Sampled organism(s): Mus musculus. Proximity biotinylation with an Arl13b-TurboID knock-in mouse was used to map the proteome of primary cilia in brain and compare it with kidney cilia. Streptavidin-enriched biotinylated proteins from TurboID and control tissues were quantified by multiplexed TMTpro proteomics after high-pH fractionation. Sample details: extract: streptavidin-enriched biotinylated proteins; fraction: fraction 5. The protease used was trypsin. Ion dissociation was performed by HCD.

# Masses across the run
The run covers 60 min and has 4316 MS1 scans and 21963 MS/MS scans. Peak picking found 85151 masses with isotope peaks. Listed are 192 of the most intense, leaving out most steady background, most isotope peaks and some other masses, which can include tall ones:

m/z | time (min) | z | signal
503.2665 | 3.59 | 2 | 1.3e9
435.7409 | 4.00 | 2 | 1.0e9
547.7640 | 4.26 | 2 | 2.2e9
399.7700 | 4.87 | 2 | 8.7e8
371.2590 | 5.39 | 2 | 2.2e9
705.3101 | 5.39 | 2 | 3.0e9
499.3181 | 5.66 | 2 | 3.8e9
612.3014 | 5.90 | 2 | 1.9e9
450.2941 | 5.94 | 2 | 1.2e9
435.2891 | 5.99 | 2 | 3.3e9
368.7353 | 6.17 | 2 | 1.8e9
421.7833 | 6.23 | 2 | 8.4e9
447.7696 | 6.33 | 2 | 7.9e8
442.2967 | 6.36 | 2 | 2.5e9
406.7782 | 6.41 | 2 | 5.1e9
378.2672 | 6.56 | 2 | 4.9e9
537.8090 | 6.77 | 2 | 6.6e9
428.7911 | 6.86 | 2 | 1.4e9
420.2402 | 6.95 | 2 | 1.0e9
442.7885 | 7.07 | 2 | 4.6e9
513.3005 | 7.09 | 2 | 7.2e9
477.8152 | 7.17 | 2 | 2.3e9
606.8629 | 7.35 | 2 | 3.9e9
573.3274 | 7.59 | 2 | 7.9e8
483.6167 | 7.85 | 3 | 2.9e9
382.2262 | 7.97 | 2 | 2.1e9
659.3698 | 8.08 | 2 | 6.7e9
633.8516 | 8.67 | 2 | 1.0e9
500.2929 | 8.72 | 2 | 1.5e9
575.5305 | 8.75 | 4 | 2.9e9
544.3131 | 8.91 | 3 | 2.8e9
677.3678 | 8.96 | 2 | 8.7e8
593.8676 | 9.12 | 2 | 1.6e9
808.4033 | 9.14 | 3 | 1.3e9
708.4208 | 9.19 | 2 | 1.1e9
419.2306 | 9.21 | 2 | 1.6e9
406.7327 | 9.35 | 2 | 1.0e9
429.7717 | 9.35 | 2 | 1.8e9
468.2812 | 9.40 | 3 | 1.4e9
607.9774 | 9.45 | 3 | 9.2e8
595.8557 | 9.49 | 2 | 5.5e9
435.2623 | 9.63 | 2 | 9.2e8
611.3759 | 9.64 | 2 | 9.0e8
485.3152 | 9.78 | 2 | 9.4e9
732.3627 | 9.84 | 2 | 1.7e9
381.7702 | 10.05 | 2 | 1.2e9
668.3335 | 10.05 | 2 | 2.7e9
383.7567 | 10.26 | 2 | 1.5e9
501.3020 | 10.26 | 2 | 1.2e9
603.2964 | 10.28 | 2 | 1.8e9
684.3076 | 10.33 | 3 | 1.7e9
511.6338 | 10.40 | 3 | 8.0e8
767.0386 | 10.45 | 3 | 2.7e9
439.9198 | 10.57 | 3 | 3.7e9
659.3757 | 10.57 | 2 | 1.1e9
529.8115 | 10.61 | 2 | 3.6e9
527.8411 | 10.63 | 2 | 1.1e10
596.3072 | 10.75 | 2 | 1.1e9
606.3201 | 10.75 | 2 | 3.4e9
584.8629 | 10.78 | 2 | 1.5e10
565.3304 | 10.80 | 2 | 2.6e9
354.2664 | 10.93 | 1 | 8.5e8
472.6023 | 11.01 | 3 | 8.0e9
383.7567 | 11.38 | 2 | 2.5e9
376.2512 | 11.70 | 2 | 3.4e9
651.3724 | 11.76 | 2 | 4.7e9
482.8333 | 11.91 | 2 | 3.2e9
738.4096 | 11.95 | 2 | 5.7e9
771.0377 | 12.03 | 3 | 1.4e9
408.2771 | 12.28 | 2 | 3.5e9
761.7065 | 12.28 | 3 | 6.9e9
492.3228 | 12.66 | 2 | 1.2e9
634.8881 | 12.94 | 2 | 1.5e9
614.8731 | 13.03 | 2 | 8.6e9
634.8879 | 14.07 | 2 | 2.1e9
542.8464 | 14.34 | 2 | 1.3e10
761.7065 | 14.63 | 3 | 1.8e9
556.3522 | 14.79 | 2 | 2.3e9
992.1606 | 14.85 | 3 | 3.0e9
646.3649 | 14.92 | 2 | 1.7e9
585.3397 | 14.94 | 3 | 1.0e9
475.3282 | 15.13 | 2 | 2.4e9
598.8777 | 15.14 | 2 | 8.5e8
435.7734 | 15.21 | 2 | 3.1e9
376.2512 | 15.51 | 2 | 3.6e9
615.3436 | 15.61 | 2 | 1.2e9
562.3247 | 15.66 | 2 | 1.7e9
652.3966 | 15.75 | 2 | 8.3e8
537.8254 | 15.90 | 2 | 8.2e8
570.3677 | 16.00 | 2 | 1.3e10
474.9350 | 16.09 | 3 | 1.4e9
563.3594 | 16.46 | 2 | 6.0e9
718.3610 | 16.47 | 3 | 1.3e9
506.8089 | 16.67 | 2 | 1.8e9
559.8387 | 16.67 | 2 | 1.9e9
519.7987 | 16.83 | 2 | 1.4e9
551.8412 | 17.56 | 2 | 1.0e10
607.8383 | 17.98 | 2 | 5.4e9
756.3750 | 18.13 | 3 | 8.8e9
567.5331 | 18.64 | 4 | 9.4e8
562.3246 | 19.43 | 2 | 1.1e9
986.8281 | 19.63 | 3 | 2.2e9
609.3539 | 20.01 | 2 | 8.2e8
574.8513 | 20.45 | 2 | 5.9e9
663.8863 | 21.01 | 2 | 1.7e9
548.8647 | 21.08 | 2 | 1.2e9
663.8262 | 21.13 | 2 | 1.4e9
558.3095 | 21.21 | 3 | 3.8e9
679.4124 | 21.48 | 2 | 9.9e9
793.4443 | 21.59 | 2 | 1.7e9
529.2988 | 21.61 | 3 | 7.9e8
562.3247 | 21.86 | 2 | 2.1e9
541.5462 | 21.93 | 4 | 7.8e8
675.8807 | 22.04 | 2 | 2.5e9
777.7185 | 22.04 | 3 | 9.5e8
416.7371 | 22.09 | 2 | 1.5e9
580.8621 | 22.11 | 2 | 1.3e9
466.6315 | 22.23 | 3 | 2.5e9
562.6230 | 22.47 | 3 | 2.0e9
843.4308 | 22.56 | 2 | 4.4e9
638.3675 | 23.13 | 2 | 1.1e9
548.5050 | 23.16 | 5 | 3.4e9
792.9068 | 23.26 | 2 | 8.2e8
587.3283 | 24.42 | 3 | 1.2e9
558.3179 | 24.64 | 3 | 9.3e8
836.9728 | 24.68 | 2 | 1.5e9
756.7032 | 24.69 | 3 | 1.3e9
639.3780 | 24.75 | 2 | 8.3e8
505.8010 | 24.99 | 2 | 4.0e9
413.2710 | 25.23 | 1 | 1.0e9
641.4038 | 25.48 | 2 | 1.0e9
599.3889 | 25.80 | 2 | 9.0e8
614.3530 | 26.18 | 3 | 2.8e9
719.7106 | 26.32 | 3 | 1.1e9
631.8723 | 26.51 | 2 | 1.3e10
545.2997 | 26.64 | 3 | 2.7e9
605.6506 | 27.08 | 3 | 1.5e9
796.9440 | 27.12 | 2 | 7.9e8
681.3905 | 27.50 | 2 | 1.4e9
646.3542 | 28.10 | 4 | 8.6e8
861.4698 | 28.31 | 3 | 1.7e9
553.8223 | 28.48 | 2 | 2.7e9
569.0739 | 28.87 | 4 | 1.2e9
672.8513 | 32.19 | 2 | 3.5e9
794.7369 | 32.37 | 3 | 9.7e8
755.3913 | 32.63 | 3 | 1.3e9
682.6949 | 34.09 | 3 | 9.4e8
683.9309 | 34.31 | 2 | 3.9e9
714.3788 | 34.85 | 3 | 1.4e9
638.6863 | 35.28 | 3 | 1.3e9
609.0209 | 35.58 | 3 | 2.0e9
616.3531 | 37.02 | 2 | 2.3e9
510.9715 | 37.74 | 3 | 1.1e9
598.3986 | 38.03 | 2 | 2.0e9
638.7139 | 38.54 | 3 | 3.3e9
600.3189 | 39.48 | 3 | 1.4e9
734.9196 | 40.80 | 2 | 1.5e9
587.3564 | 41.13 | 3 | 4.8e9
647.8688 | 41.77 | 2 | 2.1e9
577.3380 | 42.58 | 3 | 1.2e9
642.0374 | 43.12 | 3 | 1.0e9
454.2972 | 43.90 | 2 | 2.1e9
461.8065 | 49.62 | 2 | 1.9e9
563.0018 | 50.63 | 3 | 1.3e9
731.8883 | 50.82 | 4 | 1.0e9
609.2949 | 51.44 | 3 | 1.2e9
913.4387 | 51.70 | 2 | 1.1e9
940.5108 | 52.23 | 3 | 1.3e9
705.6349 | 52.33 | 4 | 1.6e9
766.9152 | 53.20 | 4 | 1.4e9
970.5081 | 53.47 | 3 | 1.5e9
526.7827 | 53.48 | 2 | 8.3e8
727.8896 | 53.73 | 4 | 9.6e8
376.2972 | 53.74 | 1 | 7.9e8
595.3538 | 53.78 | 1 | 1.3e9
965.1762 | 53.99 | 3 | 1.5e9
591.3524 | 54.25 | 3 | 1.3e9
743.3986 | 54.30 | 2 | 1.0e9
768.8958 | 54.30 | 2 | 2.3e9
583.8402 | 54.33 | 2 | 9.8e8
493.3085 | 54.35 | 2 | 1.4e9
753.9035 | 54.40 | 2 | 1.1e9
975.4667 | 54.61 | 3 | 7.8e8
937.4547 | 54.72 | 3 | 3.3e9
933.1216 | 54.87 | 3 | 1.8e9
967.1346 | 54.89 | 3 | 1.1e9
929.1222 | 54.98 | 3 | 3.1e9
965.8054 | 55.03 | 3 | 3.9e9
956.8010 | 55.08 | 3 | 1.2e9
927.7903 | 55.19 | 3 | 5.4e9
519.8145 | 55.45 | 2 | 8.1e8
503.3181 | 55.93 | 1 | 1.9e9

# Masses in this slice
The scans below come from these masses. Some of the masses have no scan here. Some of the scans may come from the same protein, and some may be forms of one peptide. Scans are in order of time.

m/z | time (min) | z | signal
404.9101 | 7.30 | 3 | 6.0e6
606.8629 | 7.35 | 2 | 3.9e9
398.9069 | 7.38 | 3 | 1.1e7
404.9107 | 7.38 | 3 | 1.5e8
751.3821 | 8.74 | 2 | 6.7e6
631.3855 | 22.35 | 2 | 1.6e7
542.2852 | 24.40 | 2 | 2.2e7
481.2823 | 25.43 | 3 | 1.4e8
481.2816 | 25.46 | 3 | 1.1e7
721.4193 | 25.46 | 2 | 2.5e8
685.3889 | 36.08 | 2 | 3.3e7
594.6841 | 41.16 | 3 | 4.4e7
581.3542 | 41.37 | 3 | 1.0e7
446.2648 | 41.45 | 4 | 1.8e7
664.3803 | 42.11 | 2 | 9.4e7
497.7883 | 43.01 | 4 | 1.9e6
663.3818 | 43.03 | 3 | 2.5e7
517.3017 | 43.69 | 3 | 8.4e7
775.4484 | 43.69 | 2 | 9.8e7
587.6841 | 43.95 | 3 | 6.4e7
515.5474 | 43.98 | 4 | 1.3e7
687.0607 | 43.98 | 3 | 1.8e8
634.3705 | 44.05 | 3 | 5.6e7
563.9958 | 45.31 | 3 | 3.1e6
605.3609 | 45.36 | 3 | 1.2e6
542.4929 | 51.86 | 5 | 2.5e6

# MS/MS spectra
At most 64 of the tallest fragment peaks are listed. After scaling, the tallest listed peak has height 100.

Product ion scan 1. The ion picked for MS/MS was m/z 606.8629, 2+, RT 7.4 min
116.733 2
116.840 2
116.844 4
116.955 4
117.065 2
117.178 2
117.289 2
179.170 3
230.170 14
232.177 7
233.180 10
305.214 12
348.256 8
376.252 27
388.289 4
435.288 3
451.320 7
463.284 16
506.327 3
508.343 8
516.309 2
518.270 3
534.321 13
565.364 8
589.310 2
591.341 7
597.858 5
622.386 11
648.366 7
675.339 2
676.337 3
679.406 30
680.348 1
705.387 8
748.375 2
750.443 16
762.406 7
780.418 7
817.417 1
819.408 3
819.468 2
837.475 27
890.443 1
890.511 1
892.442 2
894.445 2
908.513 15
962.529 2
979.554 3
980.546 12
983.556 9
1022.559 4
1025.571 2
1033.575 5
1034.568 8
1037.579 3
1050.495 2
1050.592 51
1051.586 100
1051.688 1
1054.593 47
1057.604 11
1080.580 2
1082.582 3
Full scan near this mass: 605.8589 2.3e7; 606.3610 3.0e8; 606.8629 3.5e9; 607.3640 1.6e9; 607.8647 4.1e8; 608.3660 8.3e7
Putative peptide: (+304.21)-ASAGGGGK(+304.21)
Assignment confidence: confident
Not ruled out: none in contention
Fragment annotation: 305.214 (tag ion) | 348.256 (a1) | 376.252 (b1) | 435.288 (a2) | 451.320 (y1) | 463.284 (b2) | 506.327 (a3) | 508.343 (y2) | 516.309 (b3-H2O) | 534.321 (b3) | 565.364 (y3) | 591.341 (b4) | 597.858 (precursor-H2O²⁺) | 622.386 (y4) | 648.366 (b5) | 679.406 (y5) | 705.387 (b6) | 750.443 (y6) | 762.406 (b7) | 819.468 (y7-H2O) | 837.475 (y7)

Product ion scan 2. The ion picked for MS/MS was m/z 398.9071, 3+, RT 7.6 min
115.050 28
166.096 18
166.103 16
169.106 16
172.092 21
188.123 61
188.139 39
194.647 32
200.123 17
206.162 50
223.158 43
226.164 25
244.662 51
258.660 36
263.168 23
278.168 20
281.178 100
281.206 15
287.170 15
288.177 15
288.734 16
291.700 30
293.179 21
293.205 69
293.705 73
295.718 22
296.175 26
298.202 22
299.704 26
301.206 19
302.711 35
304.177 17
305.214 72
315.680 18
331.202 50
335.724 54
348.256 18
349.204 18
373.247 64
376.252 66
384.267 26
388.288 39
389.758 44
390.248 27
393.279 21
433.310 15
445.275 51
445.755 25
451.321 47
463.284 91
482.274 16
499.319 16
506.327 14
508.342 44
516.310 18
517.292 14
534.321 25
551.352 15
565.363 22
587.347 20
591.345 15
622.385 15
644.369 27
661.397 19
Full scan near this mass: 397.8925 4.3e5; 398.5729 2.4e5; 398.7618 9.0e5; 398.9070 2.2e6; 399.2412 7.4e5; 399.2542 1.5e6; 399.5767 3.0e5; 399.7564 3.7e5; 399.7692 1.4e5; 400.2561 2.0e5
Putative peptide: no confident match

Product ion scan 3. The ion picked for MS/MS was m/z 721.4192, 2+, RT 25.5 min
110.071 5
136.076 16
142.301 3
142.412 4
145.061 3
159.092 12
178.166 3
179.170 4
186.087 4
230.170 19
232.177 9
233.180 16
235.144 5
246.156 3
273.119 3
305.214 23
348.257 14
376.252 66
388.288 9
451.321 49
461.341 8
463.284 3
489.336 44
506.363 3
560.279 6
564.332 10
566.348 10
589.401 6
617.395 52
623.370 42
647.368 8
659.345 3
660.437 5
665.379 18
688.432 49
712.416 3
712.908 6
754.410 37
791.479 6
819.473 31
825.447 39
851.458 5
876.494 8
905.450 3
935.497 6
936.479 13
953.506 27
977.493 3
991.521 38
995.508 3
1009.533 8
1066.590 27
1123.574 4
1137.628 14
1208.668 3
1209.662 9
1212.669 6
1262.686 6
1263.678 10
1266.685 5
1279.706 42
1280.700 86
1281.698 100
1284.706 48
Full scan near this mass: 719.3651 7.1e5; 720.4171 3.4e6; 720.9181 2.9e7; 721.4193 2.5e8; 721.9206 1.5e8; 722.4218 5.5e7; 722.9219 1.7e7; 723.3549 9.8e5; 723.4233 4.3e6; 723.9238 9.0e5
Putative peptide: (+304.21)-AIQAMGDK(+304.21)
Assignment confidence: confident
Not ruled out: none in contention
Fragment annotation: 305.214 (tag ion) | 348.257 (a1) | 376.252 (b1) | 451.321 (y1) | 461.341 (a2) | 489.336 (b2) | 566.348 (y2) | 589.401 (a3) | 617.395 (b3) | 623.370 (y3) | 660.437 (a4) | 688.432 (b4) | 712.416 (precursor-H2O²⁺) | 712.908 (precursor-NH3²⁺) | 754.410 (y4) | 791.479 (a5) | 819.473 (b5) | 825.447 (y5) | 876.494 (b6) | 935.497 (y6-H2O) | 936.479 (y6-NH3) | 953.506 (y6) | 991.521 (b7) | 1066.590 (y7)

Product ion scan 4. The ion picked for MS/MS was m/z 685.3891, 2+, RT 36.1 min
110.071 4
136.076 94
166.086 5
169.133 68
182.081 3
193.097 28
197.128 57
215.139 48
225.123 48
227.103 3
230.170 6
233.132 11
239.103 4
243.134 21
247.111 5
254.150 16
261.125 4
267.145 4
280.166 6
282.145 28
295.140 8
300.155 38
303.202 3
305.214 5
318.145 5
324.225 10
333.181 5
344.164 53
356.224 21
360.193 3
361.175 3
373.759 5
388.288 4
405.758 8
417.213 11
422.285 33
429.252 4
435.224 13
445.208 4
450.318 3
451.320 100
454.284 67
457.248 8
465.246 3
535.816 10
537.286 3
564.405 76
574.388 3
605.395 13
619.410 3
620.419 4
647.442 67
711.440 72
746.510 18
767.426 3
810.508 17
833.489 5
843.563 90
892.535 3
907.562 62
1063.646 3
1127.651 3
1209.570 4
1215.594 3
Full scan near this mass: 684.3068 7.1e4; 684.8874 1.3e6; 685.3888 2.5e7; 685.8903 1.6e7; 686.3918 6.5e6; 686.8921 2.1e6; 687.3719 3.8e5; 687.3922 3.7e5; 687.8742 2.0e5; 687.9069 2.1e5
Putative peptide: EIGYPVM(+15.99)IK(+304.21)
Assignment confidence: confident
Not ruled out: none in contention
Fragment annotation: 136.076 (immonium Y) | 169.133 (int(PV-CO)) | 197.128 (int(PV)) | 215.139 (a2) | 225.123 (b2-H2O) | 243.134 (b2) | 247.111 (int(VM(+15.99))) | 261.125 (int(YP)) | 282.145 (b3-H2O) | 300.155 (b3) | 305.214 (tag ion) | 318.145 (int(GYP)) | 344.164 (int(PVM(+15.99))) | 360.193 (int(YPV)) | 373.759 (y4-CH4SO²⁺) | 405.758 (y4²⁺) | 417.213 (int(GYPV)) | 422.285 (y5-CH4SO²⁺) | 445.208 (b4-H2O) | 451.320 (y1) | 454.284 (y5²⁺) | 457.248 (int(PVM(+15.99)I)) | 535.816 (y6²⁺) | 564.405 (y2) | 647.442 (y3-CH4SO) | 711.440 (y3) | 746.510 (y4-CH4SO) | 810.508 (y4) | 843.563 (y5-CH4SO) | 907.562 (y5) | 1063.646 (y7-CH4SO) | 1127.651 (y7)

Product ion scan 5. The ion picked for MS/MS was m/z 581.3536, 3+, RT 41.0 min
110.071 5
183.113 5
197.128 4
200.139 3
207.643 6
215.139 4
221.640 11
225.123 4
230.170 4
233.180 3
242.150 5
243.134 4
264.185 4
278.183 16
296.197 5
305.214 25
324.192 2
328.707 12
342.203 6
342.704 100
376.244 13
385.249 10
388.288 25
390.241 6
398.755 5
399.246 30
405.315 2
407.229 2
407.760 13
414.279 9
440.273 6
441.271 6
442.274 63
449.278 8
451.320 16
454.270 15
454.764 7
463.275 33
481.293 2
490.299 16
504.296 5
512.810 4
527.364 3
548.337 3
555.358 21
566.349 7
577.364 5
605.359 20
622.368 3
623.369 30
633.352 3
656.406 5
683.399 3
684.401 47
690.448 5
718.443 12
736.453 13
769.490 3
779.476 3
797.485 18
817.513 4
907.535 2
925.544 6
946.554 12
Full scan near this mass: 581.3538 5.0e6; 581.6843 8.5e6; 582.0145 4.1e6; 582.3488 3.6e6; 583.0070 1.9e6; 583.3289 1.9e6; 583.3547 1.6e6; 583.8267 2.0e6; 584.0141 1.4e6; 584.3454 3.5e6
Putative peptide: unknown

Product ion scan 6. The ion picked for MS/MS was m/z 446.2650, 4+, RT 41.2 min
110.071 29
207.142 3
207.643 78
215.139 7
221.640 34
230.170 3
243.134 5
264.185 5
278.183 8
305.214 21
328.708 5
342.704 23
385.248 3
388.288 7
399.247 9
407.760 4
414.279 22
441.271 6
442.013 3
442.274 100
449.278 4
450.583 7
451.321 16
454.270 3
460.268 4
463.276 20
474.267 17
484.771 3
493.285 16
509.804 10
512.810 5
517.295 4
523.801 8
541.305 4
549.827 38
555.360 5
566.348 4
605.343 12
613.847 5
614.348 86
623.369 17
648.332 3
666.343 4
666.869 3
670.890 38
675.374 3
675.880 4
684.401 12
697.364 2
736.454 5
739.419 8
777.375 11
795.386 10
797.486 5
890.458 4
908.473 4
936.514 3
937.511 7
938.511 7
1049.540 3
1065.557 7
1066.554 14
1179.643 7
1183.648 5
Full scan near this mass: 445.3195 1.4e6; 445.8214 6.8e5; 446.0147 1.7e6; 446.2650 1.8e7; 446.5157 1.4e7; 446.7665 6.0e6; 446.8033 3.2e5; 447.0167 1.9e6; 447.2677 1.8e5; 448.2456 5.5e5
Putative peptide: unknown

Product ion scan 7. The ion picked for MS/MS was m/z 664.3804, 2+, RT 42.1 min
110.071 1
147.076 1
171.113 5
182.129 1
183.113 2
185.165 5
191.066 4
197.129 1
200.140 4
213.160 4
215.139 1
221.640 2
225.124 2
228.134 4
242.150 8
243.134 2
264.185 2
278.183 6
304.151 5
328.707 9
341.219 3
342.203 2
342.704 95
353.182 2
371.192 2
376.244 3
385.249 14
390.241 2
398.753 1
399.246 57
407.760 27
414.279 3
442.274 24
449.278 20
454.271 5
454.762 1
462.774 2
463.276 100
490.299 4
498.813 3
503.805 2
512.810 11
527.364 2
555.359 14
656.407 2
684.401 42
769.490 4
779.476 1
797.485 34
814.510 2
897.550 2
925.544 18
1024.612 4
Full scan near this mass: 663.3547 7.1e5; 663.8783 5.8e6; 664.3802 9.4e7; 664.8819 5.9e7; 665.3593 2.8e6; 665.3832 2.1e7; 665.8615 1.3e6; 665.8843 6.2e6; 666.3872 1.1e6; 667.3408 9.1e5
Putative peptide: (+304.21)-HIEIQVLGD
Assignment confidence: confident
Not ruled out: none in contention
Fragment annotation: 110.071 (immonium H) | 171.113 (int(LG)) | 185.165 (int(VL-CO)) | 191.066 (y2) | 200.140 (int(QV-CO)) | 213.160 (int(VL)) | 215.139 (int(IE-CO)) | 225.124 (int(IE-H2O)) | 228.134 (int(QV)) | 242.150 (int(IQ)) | 243.134 (int(IE)) | 304.151 (y3) | 341.219 (int(IQV)) | 353.182 (int(EIQ-H2O)) | 371.192 (int(EIQ)) | 390.241 (b4-H2O²⁺) | 399.246 (b4²⁺) | 414.279 (a1) | 442.274 (b1) | 454.271 (b5-H2O²⁺) | 454.762 (b5-NH3²⁺) | 463.276 (b5²⁺) | 503.805 (b6-H2O²⁺) | 512.810 (b6²⁺) | 527.364 (a2) | 555.359 (b2) | 656.407 (a3) | 684.401 (b3) | 769.490 (a4) | 779.476 (b4-H2O) | 797.485 (b4) | 897.550 (a5) | 925.544 (b5) | 1024.612 (b6)

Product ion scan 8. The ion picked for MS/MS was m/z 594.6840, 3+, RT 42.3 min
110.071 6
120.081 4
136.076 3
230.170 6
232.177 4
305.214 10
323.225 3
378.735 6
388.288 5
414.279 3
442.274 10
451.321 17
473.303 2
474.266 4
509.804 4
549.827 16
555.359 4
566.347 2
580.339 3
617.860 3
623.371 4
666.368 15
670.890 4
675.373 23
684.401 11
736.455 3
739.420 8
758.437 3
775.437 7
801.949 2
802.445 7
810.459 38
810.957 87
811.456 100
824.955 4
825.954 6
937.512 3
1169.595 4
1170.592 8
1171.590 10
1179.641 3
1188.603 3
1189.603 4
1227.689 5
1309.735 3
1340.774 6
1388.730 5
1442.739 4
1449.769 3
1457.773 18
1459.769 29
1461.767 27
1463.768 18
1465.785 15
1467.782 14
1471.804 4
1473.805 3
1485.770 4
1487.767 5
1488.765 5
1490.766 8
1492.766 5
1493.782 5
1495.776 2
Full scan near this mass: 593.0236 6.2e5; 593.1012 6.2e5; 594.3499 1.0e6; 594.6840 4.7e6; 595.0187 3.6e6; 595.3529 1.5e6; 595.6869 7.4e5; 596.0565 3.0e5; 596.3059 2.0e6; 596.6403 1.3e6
Putative peptide: no reliable match

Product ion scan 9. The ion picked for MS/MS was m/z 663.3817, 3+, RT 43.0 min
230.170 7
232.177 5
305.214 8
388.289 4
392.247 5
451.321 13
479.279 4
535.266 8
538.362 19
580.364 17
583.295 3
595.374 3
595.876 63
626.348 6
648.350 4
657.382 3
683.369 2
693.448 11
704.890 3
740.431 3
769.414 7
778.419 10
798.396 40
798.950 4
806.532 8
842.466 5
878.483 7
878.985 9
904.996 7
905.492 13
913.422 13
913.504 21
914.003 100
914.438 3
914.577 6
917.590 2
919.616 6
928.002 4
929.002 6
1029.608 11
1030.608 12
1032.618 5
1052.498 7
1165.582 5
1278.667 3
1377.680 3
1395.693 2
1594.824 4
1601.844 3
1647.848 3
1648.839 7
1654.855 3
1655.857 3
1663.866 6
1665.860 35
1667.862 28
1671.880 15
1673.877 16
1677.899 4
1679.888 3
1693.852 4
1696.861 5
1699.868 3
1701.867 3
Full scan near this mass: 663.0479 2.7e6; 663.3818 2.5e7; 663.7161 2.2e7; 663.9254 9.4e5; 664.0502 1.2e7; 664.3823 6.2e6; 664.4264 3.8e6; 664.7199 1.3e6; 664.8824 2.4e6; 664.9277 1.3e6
Putative peptide: (+304.21)-SSFGDDRLLIEK(+304.21)
Assignment confidence: confident
Not ruled out: none in contention
Fragment annotation: 305.214 (tag ion) | 392.247 (b1) | 451.321 (y1) | 479.279 (b2) | 535.266 (b7²⁺) | 538.362 (y6²⁺) | 580.364 (y2) | 583.295 (b8-NH3²⁺) | 595.876 (y7²⁺) | 626.348 (b3) | 648.350 (b9²⁺) | 657.382 (precursor-H2O³⁺) | 683.369 (b4) | 693.448 (y3) | 704.890 (b10²⁺) | 769.414 (b11²⁺) | 798.396 (b5) | 798.950 (y11²⁺) | 806.532 (y4) | 913.422 (b6) | 919.616 (y5) | 1052.498 (b7-NH3) | 1165.582 (b8-NH3) | 1278.667 (b9-NH3)

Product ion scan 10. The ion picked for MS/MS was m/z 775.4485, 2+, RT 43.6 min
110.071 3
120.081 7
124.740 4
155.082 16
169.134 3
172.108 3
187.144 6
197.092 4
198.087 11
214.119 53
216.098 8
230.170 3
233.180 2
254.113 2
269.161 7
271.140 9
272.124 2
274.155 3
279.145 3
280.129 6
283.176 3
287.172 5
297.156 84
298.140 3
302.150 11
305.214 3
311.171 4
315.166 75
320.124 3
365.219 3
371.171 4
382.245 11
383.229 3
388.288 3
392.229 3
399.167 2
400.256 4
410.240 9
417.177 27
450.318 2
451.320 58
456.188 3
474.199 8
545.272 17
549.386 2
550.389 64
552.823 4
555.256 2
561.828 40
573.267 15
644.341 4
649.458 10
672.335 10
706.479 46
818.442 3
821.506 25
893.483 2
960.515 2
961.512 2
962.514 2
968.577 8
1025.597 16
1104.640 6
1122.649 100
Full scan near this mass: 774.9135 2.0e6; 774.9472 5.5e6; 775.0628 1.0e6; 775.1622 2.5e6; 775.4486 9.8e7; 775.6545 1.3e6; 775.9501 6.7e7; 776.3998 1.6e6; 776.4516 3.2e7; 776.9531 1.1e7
Putative peptide: VNTIPGFDGVVK(+304.21)
Assignment confidence: confident
Not ruled out: none in contention
Fragment annotation: 120.081 (immonium F) | 155.082 (int(PG)) | 197.092 (b2-NH3) | 198.087 (int(NT-H2O)) | 214.119 (b2) | 216.098 (int(NT)) | 272.124 (int(DGV)) | 287.172 (a3) | 297.156 (b3-H2O) | 298.140 (b3-NH3) | 302.150 (int(PGF)) | 305.214 (tag ion) | 315.166 (b3) | 320.124 (int(GFD)) | 410.240 (b4-H2O) | 417.177 (int(PGFD)) | 451.320 (y1) | 474.199 (int(PGFDG)) | 550.389 (y2) | 552.823 (y8-H2O²⁺) | 561.828 (y8²⁺) | 573.267 (int(PGFDGV)) | 649.458 (y3) | 706.479 (y4) | 821.506 (y5) | 968.577 (y6) | 1025.597 (y7) | 1104.640 (y8-H2O) | 1122.649 (y8)

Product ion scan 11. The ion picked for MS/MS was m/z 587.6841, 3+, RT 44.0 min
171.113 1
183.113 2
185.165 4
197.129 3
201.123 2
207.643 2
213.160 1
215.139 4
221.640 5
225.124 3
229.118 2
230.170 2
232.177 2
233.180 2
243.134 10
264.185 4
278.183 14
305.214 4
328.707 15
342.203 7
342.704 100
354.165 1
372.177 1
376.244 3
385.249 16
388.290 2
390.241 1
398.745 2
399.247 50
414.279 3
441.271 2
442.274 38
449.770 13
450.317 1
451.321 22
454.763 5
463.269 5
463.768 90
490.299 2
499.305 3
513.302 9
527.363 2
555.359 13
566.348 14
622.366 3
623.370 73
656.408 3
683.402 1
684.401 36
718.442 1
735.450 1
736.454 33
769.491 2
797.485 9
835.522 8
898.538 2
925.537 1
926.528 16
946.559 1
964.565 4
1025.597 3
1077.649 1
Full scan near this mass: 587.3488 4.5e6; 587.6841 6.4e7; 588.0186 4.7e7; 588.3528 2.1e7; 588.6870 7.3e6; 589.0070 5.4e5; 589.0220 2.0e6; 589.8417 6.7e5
Compared with scan 7, this peptide measures about 433.28 Da heavier. Recurring here: that scan's b1, b2, b3, b4 and b4²⁺.
Putative peptide: (+304.21)-HIEIQ(+0.98)VLGDK(+304.21)
Assignment confidence: confident
Not ruled out: none in contention
Fragment annotation: 171.113 (int(LG)) | 185.165 (int(VL-CO)) | 201.123 (int(Q(+0.98)V-CO)) | 213.160 (int(VL)) | 215.139 (int(IE-CO)) | 221.640 (b1²⁺) | 225.124 (int(IE-H2O)) | 229.118 (int(Q(+0.98)V)) | 243.134 (int(IE)) | 278.183 (b2²⁺) | 305.214 (tag ion) | 342.203 (int(IQ(+0.98)V)) | 342.704 (b3²⁺) | 354.165 (int(EIQ(+0.98)-H2O)) | 372.177 (int(EIQ(+0.98))) | 390.241 (b4-H2O²⁺) | 399.247 (b4²⁺) | 414.279 (a1) | 442.274 (b1) | 451.321 (y1) | 454.763 (b5-H2O²⁺) | 463.768 (b5²⁺) | 513.302 (b6²⁺) | 527.363 (a2) | 555.359 (b2) | 566.348 (y2) | 623.370 (y3) | 656.408 (a3) | 684.401 (b3) | 718.442 (y4-H2O) | 736.454 (y4) | 769.491 (a4) | 797.485 (b4) | 835.522 (y5) | 898.538 (a5) | 926.528 (b5) | 946.559 (y6-H2O) | 964.565 (y6) | 1025.597 (b6) | 1077.649 (y7)

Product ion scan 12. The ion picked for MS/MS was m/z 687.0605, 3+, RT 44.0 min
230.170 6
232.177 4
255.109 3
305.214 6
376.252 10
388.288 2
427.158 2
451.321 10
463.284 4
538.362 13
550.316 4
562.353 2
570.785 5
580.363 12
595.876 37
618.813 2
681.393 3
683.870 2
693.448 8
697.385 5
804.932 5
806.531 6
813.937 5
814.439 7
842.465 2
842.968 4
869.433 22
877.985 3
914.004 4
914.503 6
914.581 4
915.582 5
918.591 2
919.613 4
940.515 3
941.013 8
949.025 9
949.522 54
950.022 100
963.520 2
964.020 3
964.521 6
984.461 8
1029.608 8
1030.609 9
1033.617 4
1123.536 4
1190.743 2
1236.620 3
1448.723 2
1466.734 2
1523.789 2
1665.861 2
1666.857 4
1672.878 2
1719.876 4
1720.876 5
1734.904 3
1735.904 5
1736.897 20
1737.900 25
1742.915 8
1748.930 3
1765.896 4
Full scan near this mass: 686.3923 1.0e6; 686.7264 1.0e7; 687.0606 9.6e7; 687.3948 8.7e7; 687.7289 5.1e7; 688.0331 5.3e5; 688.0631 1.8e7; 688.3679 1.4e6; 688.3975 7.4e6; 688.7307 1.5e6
Against scan 9, this peptide measures about 71.04 Da heavier. The peaks in common include that scan's y1, y2, y3, y4, y5, y6²⁺ and y7²⁺. Shifted by that mass: that scan's b1 to 463.284 (b2 here), b2 to 550.316 (b3 here), b3 to 697.385 (b4 here), b5 to 869.433 (b6 here), b6 to 984.461 (b7 here).
Putative peptide: (+304.21)-ASSFGDDRLLIEK(+304.21)
Assignment confidence: confident
Not ruled out: none in contention
Fragment annotation: 305.214 (tag ion) | 376.252 (b1) | 451.321 (y1) | 463.284 (b2) | 538.362 (y6²⁺) | 550.316 (b3) | 562.353 (y2-H2O) | 570.785 (b8²⁺) | 580.363 (y2) | 595.876 (y7²⁺) | 618.813 (b9-NH3²⁺) | 681.393 (precursor-NH3³⁺) | 683.870 (b10²⁺) | 693.448 (y3) | 697.385 (b4) | 804.932 (b12²⁺) | 806.531 (y4) | 842.465 (y12²⁺) | 842.968 (y12²⁺ 13C) | 869.433 (b6) | 919.613 (y5) | 984.461 (b7) | 1123.536 (b8-NH3) | 1190.743 (y7) | 1236.620 (b9-NH3)

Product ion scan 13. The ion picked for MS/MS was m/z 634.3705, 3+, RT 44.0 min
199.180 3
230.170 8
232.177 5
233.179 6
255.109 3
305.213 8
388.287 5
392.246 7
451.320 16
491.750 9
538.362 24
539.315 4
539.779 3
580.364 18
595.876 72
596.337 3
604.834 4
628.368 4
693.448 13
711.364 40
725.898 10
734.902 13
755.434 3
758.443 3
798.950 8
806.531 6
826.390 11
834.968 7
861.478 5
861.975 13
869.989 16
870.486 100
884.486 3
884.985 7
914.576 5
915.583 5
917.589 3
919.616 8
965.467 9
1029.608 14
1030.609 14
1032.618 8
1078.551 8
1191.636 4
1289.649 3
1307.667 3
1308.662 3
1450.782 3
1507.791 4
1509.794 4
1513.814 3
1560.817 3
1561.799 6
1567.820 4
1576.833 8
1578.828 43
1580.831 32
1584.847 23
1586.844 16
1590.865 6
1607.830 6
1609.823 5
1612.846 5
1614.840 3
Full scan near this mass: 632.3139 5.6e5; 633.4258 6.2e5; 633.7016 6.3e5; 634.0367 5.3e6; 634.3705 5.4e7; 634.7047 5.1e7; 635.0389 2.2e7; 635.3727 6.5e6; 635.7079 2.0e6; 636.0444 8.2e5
Against scan 9, this peptide measures about 87.03 Da lighter. Shared peaks include scan 9's b1, y1, y2, y3, y4, y5, y6²⁺ and y7²⁺. Shifted by that mass, divided by the ion's charge: that scan's b3 to 539.315 (b2 here), b4 to 596.337 (b3 here), b5 to 711.364 (b4 here), b6 to 826.390 (b5 here), b7²⁺ to 491.750 (b6²⁺ here).
Putative peptide: (+304.21)-SFGDDRLLIEK(+304.21)
Assignment confidence: confident
Not ruled out: none in contention
Fragment annotation: 305.213 (tag ion) | 392.246 (b1) | 451.320 (y1) | 491.750 (b6²⁺) | 538.362 (y6²⁺) | 539.315 (b2) | 539.779 (b7-NH3²⁺) | 580.364 (y2) | 595.876 (y7²⁺) | 596.337 (b3) | 604.834 (b8²⁺) | 628.368 (precursor-H2O³⁺) | 693.448 (y3) | 711.364 (b4) | 725.898 (b10²⁺) | 755.434 (y10²⁺) | 806.531 (y4) | 826.390 (b5) | 919.616 (y5) | 965.467 (b6-NH3) | 1078.551 (b7-NH3) | 1191.636 (b8-NH3) | 1450.782 (b10)

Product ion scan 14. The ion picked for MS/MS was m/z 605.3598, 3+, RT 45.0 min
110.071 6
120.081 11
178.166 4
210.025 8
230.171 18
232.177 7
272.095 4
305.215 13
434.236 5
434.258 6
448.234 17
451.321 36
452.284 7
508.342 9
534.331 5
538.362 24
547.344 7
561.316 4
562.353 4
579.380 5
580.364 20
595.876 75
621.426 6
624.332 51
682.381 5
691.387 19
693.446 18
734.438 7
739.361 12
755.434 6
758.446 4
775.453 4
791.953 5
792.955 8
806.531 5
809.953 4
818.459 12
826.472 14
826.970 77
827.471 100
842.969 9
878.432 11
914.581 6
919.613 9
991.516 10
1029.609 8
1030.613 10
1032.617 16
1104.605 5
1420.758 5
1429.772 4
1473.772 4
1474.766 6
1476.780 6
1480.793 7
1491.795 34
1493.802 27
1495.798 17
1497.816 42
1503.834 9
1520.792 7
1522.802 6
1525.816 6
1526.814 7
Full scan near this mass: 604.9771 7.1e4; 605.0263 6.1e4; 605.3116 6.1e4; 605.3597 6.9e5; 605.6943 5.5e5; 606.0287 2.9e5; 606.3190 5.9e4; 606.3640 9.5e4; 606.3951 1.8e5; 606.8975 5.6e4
Relative to scan 13, the neutral mass is about 87.03 Da lighter. Recurring here: scan 13's y1, y2, y3, y4, y5, y6²⁺ and y7²⁺. Moved by the same mass, divided by the ion's charge: scan 13's b2 to 452.284 (b1 here), b4 to 624.332 (b3 here), b5 to 739.361 (b4 here), b6²⁺ to 448.234 (b5²⁺ here), b8²⁺ to 561.316 (b7²⁺ here).
Putative peptide: (+304.21)-FGDDRLLIEK(+304.21)
Assignment confidence: confident
Not ruled out: none in contention
Fragment annotation: 120.081 (immonium F) | 305.215 (tag ion) | 448.234 (b5²⁺) | 451.321 (y1) | 452.284 (b1) | 538.362 (y6²⁺) | 561.316 (b7²⁺) | 562.353 (y2-H2O) | 580.364 (y2) | 595.876 (y7²⁺) | 624.332 (b3) | 682.381 (b9²⁺) | 693.446 (y3) | 739.361 (b4) | 806.531 (y4) | 878.432 (b5-NH3) | 919.613 (y5) | 991.516 (b6-NH3) | 1104.605 (b7-NH3)

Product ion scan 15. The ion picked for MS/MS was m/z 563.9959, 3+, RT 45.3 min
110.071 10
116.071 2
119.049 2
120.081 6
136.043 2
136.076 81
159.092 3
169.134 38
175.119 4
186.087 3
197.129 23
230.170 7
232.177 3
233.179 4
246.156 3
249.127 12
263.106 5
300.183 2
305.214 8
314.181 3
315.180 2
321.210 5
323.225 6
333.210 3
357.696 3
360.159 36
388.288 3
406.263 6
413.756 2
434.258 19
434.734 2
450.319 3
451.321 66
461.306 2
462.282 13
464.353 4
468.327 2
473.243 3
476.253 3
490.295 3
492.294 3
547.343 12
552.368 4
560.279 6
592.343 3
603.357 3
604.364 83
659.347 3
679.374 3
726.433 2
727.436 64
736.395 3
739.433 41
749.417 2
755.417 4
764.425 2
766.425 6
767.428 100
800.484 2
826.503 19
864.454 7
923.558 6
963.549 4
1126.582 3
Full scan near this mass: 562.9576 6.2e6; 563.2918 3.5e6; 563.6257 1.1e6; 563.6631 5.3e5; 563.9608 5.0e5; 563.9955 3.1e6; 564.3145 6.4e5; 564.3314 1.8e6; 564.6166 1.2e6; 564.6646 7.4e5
Putative peptide: (+304.21)-EIGYPVM(+31.99)IK(+304.21)
Assignment confidence: probable
Not ruled out: none in contention
Fragment annotation: 136.076 (immonium Y) | 169.134 (int(PV-CO)) | 197.129 (int(PV)) | 263.106 (int(VM(+31.99))) | 305.214 (tag ion) | 360.159 (int(PVM(+31.99))) | 406.263 (a1) | 413.756 (y4²⁺) | 434.258 (b1) | 451.321 (y1) | 462.282 (y5²⁺) | 473.243 (int(PVM(+31.99)I)) | 547.343 (b2) | 604.364 (b3) | 727.436 (y3) | 739.433 (a4) | 749.417 (b4-H2O) | 767.428 (b4) | 826.503 (y4) | 923.558 (y5) | 963.549 (b6) | 1126.582 (b7)

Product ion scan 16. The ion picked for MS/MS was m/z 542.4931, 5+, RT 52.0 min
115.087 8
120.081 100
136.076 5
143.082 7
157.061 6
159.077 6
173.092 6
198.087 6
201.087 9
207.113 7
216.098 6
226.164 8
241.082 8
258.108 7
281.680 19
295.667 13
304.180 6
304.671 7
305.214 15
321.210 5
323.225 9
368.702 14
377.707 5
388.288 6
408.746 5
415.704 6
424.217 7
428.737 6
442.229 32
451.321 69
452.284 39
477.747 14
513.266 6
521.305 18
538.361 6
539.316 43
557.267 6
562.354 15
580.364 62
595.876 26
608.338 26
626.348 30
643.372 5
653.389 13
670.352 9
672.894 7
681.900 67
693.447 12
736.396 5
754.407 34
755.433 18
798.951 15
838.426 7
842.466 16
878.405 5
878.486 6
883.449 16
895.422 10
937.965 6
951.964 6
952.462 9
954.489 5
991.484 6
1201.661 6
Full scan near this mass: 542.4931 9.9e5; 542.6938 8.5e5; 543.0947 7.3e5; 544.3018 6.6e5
Relative to scan 12, the neutral mass is about 649.27 Da heavier. The peaks in common include scan 12's y1, y2, y3, y6²⁺, y7²⁺ and y12²⁺. Moved by the same mass, divided by the ion's charge: scan 12's b8²⁺ to 895.422 (b14²⁺ here).
Putative peptide: (+304.21)-FSSQEAASSFGDDRLLIEK(+304.21)
Assignment confidence: confident
Not ruled out: none in contention
Fragment annotation: 115.087 (int(AA-CO)) | 120.081 (immonium F) | 143.082 (int(AA)) | 159.077 (int(AS)) | 173.092 (int(EA-CO)) | 198.087 (int(SQ-H2O)) | 201.087 (int(EA)) | 216.098 (int(SQ)) | 226.164 (y1²⁺) | 258.108 (int(QE)) | 281.680 (y2-H2O²⁺) | 305.214 (tag ion) | 451.321 (y1) | 452.284 (b1) | 521.305 (b2-H2O) | 538.361 (y6²⁺) | 539.316 (b2) | 562.354 (y2-H2O) | 580.364 (y2) | 595.876 (y7²⁺) | 608.338 (b3-H2O) | 626.348 (b3) | 653.389 (y8²⁺) | 672.894 (y9-H2O²⁺) | 681.900 (y9²⁺) | 693.447 (y3) | 736.396 (b4-H2O) | 754.407 (b4) | 755.433 (y10²⁺) | 798.951 (y11²⁺) | 842.466 (y12²⁺) | 883.449 (b5) | 895.422 (b14²⁺) | 951.964 (b15²⁺) | 952.462 (b15²⁺ 13C) | 954.489 (b6)

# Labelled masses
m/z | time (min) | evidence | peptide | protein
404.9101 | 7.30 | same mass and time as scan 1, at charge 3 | (+304.21)-ASAGGGGK(+304.21) | Pcca
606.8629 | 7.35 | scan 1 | (+304.21)-ASAGGGGK(+304.21) | Pcca
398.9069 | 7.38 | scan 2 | not assigned | -
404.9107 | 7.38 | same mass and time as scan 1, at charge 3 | (+304.21)-ASAGGGGK(+304.21) | Pcca
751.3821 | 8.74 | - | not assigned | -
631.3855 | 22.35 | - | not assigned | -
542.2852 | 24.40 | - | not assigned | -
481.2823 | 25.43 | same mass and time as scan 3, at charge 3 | (+304.21)-AIQAMGDK(+304.21) | Pcca
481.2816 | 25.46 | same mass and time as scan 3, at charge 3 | (+304.21)-AIQAMGDK(+304.21) | Pcca
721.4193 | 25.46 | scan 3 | (+304.21)-AIQAMGDK(+304.21) | Pcca
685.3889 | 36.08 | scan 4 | EIGYPVM(+15.99)IK(+304.21) | Pcca
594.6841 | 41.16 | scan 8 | not assigned | -
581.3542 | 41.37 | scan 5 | not assigned | -
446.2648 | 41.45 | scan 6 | not assigned | -
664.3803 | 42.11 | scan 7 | (+304.21)-HIEIQVLGD | Pcca
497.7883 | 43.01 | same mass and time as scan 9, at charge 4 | (+304.21)-SSFGDDRLLIEK(+304.21) | Pcca
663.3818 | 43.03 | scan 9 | (+304.21)-SSFGDDRLLIEK(+304.21) | Pcca
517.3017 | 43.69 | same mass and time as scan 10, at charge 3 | VNTIPGFDGVVK(+304.21) | Pcca
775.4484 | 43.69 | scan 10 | VNTIPGFDGVVK(+304.21) | Pcca
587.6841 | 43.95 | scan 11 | (+304.21)-HIEIQ(+0.98)VLGDK(+304.21) | Pcca
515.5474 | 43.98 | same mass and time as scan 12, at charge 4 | (+304.21)-ASSFGDDRLLIEK(+304.21) | Pcca
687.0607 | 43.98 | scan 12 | (+304.21)-ASSFGDDRLLIEK(+304.21) | Pcca
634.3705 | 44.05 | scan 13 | (+304.21)-SFGDDRLLIEK(+304.21) | Pcca
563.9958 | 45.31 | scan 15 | (+304.21)-EIGYPVM(+31.99)IK(+304.21) | Pcca
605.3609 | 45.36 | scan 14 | (+304.21)-FGDDRLLIEK(+304.21) | Pcca
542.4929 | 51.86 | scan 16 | (+304.21)-FSSQEAASSFGDDRLLIEK(+304.21) | Pcca

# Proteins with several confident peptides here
- Scans 1, 3, 4, 7, 9, 10, 11, 12, 13, 14, 15 and 16: 11 peptides of Propionyl-CoA carboxylase alpha chain, mitochondrial (Pcca, Q91ZA3). These scans cover residues 166-173, 185-196, 207-223, 240-258 and 265-274 of its 724 residues.